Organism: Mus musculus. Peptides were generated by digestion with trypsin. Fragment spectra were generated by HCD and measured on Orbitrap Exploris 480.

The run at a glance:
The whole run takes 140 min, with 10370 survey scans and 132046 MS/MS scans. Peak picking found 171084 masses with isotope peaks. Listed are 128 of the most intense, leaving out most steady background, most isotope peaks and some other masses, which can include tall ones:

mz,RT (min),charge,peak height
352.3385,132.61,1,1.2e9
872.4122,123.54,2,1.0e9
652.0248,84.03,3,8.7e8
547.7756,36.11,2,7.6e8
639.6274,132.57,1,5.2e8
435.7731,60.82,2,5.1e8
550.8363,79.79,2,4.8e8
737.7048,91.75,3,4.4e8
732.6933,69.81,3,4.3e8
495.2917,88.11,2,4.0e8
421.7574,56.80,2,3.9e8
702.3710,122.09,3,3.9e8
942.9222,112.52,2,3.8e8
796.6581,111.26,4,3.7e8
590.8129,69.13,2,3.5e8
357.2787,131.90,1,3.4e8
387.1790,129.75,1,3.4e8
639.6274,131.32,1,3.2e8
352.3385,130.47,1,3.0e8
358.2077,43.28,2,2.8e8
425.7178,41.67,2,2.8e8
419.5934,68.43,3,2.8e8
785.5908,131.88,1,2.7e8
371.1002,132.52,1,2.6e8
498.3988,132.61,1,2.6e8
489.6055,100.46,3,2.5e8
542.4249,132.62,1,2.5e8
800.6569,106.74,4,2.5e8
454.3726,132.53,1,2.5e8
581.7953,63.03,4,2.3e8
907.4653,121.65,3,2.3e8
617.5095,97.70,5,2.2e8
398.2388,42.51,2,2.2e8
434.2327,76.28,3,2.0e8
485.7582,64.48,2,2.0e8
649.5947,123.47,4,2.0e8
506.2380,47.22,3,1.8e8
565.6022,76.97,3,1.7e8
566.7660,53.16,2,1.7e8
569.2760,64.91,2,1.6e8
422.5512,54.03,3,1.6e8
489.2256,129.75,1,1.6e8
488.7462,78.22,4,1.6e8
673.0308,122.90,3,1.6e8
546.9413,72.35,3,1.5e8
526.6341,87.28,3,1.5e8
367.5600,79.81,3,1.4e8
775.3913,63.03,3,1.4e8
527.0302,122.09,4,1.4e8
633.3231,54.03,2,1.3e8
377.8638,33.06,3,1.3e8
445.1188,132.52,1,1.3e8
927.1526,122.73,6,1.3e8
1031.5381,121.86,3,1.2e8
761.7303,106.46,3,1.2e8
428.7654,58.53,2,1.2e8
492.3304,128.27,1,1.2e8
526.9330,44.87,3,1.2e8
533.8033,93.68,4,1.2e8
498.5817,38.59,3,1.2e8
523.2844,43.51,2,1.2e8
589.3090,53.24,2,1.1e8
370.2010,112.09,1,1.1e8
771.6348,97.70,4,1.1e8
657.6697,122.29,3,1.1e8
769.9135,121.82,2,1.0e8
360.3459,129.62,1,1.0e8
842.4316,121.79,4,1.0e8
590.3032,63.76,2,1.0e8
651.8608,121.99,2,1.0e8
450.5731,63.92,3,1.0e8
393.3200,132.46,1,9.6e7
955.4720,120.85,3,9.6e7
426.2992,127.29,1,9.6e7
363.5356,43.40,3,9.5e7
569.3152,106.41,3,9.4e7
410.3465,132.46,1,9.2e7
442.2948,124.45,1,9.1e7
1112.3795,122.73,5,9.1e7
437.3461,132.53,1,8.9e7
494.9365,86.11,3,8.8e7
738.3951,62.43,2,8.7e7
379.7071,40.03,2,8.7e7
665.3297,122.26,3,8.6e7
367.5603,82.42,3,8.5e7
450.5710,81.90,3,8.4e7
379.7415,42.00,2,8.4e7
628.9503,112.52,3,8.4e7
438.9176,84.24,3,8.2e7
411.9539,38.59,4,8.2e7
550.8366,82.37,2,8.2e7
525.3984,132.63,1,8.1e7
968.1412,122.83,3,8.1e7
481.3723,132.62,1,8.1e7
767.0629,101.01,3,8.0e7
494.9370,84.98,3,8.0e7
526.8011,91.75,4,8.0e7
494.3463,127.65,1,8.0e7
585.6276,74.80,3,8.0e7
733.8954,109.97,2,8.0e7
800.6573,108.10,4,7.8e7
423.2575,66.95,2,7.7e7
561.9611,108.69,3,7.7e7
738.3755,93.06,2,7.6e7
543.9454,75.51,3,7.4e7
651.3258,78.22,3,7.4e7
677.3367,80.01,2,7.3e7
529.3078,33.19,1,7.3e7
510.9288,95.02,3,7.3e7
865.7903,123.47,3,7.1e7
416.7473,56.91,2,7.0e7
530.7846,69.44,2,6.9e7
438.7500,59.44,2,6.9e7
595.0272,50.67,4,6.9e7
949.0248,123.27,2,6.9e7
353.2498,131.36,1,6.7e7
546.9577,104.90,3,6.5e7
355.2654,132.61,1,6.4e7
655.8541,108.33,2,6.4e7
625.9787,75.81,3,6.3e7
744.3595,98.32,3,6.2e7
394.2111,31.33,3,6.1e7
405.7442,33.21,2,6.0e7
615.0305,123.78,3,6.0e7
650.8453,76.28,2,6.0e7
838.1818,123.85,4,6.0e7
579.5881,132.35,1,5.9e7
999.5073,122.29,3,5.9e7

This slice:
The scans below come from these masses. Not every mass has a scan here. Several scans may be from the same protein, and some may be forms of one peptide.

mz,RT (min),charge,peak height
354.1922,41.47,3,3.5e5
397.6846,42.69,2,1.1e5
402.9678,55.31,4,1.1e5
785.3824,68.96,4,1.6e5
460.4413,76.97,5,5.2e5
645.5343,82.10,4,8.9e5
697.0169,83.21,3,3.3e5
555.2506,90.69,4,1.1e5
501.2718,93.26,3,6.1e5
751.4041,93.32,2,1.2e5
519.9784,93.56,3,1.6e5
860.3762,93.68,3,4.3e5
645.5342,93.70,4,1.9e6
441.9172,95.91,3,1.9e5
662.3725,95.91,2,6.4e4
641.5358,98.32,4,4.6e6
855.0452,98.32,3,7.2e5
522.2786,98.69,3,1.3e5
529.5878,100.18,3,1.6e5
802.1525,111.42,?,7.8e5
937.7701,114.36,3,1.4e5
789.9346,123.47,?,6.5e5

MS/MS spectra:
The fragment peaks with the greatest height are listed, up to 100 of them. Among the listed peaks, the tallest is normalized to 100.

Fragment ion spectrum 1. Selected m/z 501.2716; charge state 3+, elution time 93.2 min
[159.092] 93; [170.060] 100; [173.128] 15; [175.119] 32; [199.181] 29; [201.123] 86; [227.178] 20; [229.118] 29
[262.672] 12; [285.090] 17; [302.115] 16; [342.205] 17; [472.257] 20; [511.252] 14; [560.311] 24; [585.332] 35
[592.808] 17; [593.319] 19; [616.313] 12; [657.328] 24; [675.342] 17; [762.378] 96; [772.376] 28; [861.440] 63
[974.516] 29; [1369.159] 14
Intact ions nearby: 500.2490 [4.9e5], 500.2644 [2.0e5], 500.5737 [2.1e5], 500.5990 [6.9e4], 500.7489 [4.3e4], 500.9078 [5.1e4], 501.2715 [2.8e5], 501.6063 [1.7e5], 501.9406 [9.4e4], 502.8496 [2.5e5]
Putative IDs:
* WDILLVSDEKQR - 99%
Peak identities: y1 (175.119); y4 (560.311); y5 (675.342); y6 (762.378); y7 (861.440); y8 (974.516); b2 (302.115); y5-H2O (657.328); int(DI-CO) (201.123); int(DI) (229.118); int(DIL) (342.205); imm W (159.092)

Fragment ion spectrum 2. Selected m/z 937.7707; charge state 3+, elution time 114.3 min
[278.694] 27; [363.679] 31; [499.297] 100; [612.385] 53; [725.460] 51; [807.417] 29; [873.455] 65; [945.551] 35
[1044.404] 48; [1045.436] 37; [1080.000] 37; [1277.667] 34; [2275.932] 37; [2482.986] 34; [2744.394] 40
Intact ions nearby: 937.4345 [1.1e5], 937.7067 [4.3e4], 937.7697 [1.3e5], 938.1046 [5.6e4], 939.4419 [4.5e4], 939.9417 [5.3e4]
Putative IDs:
* HWDYPSEEYEVVTDDGYILPINR at M+1 - 60%
* other - 40%
Peak identities: y4 (499.297); y5 (612.385); y6 (725.460); y8 (945.551); b8 (1044.404)

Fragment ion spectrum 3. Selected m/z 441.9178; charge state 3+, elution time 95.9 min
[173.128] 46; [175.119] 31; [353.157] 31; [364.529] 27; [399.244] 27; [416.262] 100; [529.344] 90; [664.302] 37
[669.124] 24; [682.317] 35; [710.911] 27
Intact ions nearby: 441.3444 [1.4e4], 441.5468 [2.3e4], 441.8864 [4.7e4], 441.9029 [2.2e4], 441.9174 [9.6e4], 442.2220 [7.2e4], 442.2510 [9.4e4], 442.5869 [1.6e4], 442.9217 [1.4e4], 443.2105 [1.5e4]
Putative IDs:
* NHTLSELLQLR - 99%
Peak identities: y1 (175.119); y3 (416.262); y4 (529.344); b3 (353.157); b6 (682.317); b6-H2O (664.302)

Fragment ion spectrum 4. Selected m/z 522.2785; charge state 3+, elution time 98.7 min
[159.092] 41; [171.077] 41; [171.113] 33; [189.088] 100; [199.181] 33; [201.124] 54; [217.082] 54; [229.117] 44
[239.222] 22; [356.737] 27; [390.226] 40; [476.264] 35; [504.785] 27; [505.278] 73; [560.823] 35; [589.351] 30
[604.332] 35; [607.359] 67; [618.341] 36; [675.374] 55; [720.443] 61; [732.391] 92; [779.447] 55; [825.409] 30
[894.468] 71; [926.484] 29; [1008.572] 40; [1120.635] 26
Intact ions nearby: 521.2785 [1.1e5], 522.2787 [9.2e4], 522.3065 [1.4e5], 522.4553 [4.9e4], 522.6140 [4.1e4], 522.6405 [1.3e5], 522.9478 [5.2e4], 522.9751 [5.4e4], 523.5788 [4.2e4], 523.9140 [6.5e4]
Putative IDs:
* SELDLLDIRAEYK - 90%
Peak identities: y6 (779.447); y6²⁺ (390.226); y7 (894.468); y9 (1120.635); y9²⁺ (560.823); y10²⁺ (618.341); b2 (217.082); a2 (189.088)

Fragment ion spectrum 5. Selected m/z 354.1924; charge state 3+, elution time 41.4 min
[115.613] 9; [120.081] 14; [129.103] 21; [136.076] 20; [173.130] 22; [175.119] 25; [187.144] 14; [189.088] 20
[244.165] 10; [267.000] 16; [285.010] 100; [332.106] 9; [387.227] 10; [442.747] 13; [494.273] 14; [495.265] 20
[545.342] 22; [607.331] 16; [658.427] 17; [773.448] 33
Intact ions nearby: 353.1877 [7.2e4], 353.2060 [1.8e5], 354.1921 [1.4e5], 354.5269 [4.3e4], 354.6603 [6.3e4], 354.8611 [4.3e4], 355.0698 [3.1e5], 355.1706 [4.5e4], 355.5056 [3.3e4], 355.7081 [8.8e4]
Putative IDs:
* ASEDLEKLR - 99%
Peak identities: y1 (175.119); y4 (545.342); y5 (658.427); y6 (773.448); y6²⁺ (387.227); y8²⁺ (495.265); y7-H2O²⁺ (442.747); int(SED) (332.106)

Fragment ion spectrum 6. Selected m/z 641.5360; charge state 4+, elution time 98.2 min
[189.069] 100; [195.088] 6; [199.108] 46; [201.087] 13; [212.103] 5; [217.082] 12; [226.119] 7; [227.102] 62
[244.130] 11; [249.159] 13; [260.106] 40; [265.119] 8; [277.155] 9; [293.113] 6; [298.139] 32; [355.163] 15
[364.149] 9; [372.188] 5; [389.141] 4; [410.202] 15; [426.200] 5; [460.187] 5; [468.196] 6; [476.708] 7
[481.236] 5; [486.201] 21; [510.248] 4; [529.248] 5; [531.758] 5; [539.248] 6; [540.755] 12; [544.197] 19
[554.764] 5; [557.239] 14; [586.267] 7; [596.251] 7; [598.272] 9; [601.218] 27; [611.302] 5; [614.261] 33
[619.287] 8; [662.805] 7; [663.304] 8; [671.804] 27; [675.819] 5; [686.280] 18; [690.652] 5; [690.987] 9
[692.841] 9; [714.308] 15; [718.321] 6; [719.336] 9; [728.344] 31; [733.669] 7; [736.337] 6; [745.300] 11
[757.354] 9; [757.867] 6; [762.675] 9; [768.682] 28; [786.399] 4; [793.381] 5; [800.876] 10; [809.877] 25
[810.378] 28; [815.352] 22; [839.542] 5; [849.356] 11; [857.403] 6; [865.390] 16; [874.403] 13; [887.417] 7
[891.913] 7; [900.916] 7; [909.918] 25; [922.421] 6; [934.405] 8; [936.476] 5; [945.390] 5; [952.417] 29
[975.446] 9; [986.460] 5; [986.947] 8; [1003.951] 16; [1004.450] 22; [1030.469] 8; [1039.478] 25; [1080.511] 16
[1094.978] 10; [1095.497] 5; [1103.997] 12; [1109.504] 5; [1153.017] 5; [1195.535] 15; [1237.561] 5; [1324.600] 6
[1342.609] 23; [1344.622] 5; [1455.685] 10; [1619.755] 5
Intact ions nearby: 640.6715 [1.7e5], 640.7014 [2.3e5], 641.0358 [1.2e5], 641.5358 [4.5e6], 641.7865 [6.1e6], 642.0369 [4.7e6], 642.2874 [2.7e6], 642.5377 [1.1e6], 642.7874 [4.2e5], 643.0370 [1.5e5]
Putative IDs:
* MGAPEAGMAEYLFDKHTLGHGDES - 99%
Peak identities: y5 (544.197); y6 (601.218); y7 (714.308); y8 (815.352); y9 (952.417); y9²⁺ (476.708); y10 (1080.511); y10²⁺ (540.755); y11 (1195.535); y11²⁺ (598.272); y12 (1342.609); y12²⁺ (671.804); y13 (1455.685); y13²⁺ (728.344); y14²⁺ (809.877); y15²⁺ (874.403); y16²⁺ (909.918); y17²⁺ (975.446); y18²⁺ (1003.951); y19²⁺ (1039.478); y20²⁺ (1103.997); y20³⁺ (736.337); y21³⁺ (768.682); b2 (189.069); b3 (260.106); b5 (486.201); b6 (557.239); b7 (614.261); b8 (745.300); b10 (945.390); y2-H2O (217.082); y9-H2O (934.405); y10-H2O²⁺ (531.758); y12-H2O (1324.600); y12-H2O²⁺ (662.805); y12-NH3²⁺ (663.304); y13-H2O²⁺ (719.336); y14-H2O²⁺ (800.876); y15-H2O²⁺ (865.390); y16-H2O²⁺ (900.916); y19-H2O²⁺ (1030.469); y20-H2O²⁺ (1094.978); b5-H2O (468.196); b7-H2O (596.251); a6 (529.248); a7 (586.267); int(GH) (195.088); int(PE-CO) (199.108); int(EA) (201.087); int(GAP) (226.119); int(PE) (227.102); int(DK) (244.130); int(YL-CO) (249.159); int(EY-CO) (265.119); int(YL) (277.155); int(EY) (293.113); int(APE) (298.139); int(GAPE) (355.163); int(AEY) (364.149); int(YLFD) (539.248); y14²⁺ M+1 (810.378); y18²⁺ M+1 (1004.450)

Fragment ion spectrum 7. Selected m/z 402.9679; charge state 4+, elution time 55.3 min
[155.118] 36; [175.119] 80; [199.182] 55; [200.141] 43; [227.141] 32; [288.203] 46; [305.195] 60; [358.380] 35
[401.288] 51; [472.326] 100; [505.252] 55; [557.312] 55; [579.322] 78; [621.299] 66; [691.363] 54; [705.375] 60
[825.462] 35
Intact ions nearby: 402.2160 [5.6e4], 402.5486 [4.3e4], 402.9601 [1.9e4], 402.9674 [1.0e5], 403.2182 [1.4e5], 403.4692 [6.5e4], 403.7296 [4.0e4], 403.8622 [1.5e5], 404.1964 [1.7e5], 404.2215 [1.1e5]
Putative IDs:
* KIHEEFSEHALLR - 98%
Peak identities: y1 (175.119); y2 (288.203); y3 (401.288); y4 (472.326); y5²⁺ (305.195); y7 (825.462)

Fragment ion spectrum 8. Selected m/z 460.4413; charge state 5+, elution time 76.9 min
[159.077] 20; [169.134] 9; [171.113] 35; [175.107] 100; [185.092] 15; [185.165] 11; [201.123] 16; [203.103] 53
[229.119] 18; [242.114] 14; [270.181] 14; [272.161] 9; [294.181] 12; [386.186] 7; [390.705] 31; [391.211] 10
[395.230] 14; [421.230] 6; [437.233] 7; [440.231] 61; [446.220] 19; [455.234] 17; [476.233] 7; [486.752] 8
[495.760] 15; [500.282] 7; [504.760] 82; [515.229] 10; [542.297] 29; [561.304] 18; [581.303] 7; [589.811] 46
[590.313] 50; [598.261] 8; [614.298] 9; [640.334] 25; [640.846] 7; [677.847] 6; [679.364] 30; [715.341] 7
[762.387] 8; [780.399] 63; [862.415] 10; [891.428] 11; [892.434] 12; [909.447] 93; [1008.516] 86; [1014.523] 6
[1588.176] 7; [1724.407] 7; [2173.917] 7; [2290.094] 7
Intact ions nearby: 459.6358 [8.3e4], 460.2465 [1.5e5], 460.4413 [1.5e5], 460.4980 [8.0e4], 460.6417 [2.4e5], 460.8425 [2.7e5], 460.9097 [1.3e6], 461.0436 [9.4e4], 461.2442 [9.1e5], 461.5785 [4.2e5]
Putative IDs:
* AVGLISHVLEQNQEGDAAYRK - 60%
* other - 40%
Peak identities: y7 (780.399); y7²⁺ (390.705); y8 (909.447); b2 (171.113); y7-H2O (762.387); y8-H2O (891.428); y8-H2O²⁺ (446.220); int(VGL) (270.181); int(AYR) (391.211); y8-H2O M+1 (892.434)

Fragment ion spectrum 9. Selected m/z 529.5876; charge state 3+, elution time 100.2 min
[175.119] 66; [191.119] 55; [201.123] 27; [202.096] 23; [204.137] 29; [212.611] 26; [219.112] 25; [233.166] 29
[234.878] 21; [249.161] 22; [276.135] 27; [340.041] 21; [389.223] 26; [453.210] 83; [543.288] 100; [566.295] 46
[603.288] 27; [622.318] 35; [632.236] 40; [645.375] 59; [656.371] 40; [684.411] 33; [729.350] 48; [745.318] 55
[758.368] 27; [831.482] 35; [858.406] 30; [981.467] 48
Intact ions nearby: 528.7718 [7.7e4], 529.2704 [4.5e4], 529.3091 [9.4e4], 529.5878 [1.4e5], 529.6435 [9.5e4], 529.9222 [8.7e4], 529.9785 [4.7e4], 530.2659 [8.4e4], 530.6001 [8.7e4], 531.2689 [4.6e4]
Putative IDs:
* DDTHYLLYIYDR - 99%
Peak identities: y1 (175.119); y3 (453.210); y4 (566.295); y5 (729.350); b5 (632.236); b6 (745.318); b7 (858.406)
Further peaks fit a co-eluting peptide: M[Oxidation]KPLVVFVLGGPGAGK (3+, m/z 529.31): y2 (204.137); y7 (543.288); y8 (656.371); b6 (684.411); b7 (831.482)

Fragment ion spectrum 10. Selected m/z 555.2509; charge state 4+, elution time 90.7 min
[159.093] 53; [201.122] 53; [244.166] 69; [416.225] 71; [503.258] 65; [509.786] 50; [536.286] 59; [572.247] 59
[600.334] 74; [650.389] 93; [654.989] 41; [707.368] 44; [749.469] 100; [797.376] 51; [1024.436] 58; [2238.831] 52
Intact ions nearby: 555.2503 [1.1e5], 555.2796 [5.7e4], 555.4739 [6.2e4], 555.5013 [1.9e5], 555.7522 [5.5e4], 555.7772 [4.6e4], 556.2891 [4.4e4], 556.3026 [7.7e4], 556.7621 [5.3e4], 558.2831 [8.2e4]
Putative IDs:
* AHTDFFEAFKNYDESGSPR - 60%
* other - 40%
Peak identities: y4 (416.225); y5 (503.258); y9 (1024.436); b5 (572.247)

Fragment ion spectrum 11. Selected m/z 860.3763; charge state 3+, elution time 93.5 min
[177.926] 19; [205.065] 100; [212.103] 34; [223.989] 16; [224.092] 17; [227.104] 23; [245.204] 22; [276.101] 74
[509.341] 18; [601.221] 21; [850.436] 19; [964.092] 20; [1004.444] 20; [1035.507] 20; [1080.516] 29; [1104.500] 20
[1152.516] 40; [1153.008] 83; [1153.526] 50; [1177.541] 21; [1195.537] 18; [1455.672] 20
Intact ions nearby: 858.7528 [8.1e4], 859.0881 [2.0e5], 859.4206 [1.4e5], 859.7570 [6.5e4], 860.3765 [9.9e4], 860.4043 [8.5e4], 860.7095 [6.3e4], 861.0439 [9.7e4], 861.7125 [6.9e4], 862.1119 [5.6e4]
Relative to scan 6, the neutral mass is about 15.99 Da heavier. Shared peaks include scan 6's y6, y10, y11 and y13. Shifted by that mass: that scan's b2 to 205.065, b3 to 276.101.
Putative IDs:
* M[Oxidation]GAPEAGMAEYLFDKHTLGHGDES - 90%
Peak identities: y6 (601.221); y10 (1080.516); y11 (1195.537); y13 (1455.672); y21²⁺ (1152.516); b2 (205.065); b3 (276.101); b3-CH4SO (212.103); int(PE) (227.104)

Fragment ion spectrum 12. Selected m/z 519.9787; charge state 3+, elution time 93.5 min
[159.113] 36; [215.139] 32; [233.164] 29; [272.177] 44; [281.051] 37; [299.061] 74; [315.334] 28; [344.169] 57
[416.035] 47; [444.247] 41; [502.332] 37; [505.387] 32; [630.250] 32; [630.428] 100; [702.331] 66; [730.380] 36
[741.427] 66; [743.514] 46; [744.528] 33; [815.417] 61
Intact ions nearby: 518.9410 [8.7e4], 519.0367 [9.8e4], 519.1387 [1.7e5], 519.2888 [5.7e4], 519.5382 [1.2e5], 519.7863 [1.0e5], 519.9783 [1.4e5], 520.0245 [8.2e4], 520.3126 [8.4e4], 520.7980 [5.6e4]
Putative IDs:
* KEVSEEILTILRK - 90%
Peak identities: y5 (630.428); y6 (743.514); b4 (444.247); b6 (702.331); b7 (815.417)

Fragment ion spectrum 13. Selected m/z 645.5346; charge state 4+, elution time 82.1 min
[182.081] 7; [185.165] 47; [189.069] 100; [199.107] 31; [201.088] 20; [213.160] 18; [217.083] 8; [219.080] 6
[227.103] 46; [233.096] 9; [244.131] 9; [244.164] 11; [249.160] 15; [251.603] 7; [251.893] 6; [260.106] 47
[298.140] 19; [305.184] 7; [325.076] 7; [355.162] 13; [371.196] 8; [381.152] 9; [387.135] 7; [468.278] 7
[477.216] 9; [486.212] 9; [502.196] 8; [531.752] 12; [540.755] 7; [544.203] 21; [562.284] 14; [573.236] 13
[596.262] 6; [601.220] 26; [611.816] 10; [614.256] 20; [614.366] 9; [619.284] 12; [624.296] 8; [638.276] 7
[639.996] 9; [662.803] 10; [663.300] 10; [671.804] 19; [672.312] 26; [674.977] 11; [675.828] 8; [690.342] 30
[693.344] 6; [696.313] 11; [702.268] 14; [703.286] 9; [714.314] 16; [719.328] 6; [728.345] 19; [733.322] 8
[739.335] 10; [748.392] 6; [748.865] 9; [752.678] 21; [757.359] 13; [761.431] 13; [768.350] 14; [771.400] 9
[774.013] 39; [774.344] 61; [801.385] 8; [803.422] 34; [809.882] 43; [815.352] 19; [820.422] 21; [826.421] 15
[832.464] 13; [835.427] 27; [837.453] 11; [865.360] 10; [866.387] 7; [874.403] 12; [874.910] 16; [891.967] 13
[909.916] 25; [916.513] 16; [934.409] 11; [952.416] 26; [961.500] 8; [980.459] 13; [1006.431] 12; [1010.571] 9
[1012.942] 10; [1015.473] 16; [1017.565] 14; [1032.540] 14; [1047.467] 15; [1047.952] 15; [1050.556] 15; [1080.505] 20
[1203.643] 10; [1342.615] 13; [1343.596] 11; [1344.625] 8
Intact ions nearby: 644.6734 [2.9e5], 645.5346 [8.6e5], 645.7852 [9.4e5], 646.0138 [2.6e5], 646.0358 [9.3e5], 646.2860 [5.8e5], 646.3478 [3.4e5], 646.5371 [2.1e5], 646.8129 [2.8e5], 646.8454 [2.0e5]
Relative to scan 6, this peptide measures about 15.99 Da heavier. Recurring here: that scan's y10, y10²⁺, y12, y12²⁺, y13²⁺, y14²⁺, y15²⁺ and y16²⁺. Shifted by that mass, divided by the ion's charge: scan 6's y19²⁺ to 1047.467, y21³⁺ to 774.013.
Putative IDs:
* MGAPEAGM[Oxidation]AEYLFDKHTLGHGDES - 98%
Peak identities: y5 (544.203); y6 (601.220); y7 (714.314); y8 (815.352); y9 (952.416); y10 (1080.505); y10²⁺ (540.755); y12 (1342.615); y12²⁺ (671.804); y13²⁺ (728.345); y14²⁺ (809.882); y15²⁺ (874.403); y16²⁺ (909.916); y18³⁺ (674.977); y19²⁺ (1047.467); y21³⁺ (774.013); b2 (189.069); b3 (260.106); b7 (614.256); y2-H2O (217.083); y9-H2O (934.409); y10-H2O²⁺ (531.752); y12-H2O²⁺ (662.803); y12-NH3²⁺ (663.300); y13-H2O²⁺ (719.328); int(APE) (298.140); int(GAPE) (355.162); int(PEAGM[Oxidation]) (502.196); int(PEAGM[Oxidation]A) (573.236); y21³⁺ M+1 (774.344); y15²⁺ M+1 (874.910)

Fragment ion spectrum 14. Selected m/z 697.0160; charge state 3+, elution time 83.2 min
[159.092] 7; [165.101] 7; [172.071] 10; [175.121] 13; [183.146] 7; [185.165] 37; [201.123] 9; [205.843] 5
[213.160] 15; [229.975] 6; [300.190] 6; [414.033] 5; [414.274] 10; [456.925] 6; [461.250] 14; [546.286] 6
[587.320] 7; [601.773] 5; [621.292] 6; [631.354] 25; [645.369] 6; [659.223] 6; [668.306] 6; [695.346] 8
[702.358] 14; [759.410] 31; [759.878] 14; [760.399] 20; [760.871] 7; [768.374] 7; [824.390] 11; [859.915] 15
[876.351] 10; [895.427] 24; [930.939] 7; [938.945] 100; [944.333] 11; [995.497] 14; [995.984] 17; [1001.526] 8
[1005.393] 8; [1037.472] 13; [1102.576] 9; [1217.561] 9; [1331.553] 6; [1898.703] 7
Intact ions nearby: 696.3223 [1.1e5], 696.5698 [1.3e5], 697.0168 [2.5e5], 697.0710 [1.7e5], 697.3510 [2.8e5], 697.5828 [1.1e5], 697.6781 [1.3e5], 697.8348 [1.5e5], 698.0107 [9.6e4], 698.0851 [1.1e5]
Putative IDs:
* VLSAAEDRMDELGAGIAQSR - 99%
Peak identities: y1 (175.121); y4 (461.250); y6 (631.354); y8 (759.410); y10 (1001.526); y13²⁺ (702.358); y14²⁺ (759.878); y15²⁺ (824.390); y16²⁺ (859.915); y17²⁺ (895.427); y18²⁺ (938.945); y19²⁺ (995.497); b2 (213.160); b3 (300.190); b11 (1217.561); a2 (185.165); int(LS) (201.123)

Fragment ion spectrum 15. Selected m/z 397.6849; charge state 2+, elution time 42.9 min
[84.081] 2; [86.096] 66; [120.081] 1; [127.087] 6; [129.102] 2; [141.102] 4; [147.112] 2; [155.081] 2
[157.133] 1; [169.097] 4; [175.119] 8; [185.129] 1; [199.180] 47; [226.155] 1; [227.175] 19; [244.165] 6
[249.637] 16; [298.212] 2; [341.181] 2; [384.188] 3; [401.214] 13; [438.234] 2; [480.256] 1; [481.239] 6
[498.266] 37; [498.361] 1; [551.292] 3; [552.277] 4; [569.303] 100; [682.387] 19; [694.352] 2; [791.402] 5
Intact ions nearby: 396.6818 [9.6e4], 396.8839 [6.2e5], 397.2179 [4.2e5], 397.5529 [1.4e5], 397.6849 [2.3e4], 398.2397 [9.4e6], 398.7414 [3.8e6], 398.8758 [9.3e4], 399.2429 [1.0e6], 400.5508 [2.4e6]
Putative IDs: unassigned
Some peaks fit a peptide that may have been co-isolated: IIAPPER (2+, m/z 398.24): y1 (175.119); b2 (227.175); b3 (298.212); y3 (401.214); y4 (498.266); y5 (569.303); y6 (682.387)

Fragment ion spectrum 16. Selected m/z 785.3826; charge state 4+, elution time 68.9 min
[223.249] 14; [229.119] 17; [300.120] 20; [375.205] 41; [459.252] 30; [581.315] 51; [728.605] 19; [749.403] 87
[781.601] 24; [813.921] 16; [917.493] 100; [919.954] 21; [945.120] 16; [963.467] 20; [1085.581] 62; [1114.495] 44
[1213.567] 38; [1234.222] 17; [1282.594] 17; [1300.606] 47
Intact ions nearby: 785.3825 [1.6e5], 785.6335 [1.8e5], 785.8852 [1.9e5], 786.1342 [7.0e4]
Putative IDs:
* VEEDEVRDAAVSPDLGAGGDAPAPAPAPAHTR - 90%
Peak identities: y5 (581.315); y7 (749.403); y7²⁺ (375.205); y9 (917.493); y9²⁺ (459.252); y11 (1085.581); y18²⁺ (813.921); y20²⁺ (919.954); y21²⁺ (963.467); b2 (229.119); b10 (1114.495); b11 (1213.567); b12 (1300.606); b12-H2O (1282.594); int(SPD) (300.120)

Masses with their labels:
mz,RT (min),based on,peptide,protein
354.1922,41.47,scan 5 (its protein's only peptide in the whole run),ASEDLEKLR,Kat7 (rests on one peptide)
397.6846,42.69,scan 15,unknown,-
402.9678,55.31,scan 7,KIHEEFSEHALLR,Dis3
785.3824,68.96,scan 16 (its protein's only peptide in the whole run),VEEDEVRDAAVSPDLGAGGDAPAPAPAPAHTR,Dgat1 (rests on one peptide)
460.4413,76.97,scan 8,AVGLISHVLEQNQEGDAAYRK (uncertain),"Auh, if the peptide is right"
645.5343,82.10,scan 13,MGAPEAGM[Oxidation]AEYLFDKHTLGHGDES,Fth1
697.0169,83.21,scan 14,VLSAAEDRMDELGAGIAQSR,Trim47
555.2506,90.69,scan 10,AHTDFFEAFKNYDESGSPR (uncertain),"Cops2, if the peptide is right"
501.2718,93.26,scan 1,WDILLVSDEKQR,Gsdmd
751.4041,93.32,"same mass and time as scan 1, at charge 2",WDILLVSDEKQR,Gsdmd
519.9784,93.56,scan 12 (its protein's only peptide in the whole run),KEVSEEILTILRK,Lipo3 (rests on one peptide)
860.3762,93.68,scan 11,M[Oxidation]GAPEAGMAEYLFDKHTLGHGDES,Fth1
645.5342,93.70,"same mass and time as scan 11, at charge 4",M[Oxidation]GAPEAGMAEYLFDKHTLGHGDES,Fth1
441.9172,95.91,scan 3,NHTLSELLQLR,Trim47
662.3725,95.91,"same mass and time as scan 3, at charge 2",NHTLSELLQLR,Trim47
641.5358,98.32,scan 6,MGAPEAGMAEYLFDKHTLGHGDES,Fth1
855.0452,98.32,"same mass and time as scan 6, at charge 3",MGAPEAGMAEYLFDKHTLGHGDES,Fth1
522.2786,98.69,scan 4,SELDLLDIRAEYK,Anxa11
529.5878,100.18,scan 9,DDTHYLLYIYDR,Exosc10
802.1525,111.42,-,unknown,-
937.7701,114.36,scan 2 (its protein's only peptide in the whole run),HWDYPSEEYEVVTDDGYILPINR at M+1 (uncertain),"Lipo3, if the peptide is right (rests on one peptide)"
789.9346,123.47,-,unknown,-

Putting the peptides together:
- Scans 3 and 14: 2 peptides of E3 ubiquitin-protein ligase TRIM47 (Trim47, Q8C0E3). These scans cover residues 70-80 and 235-254 of its 641 residues.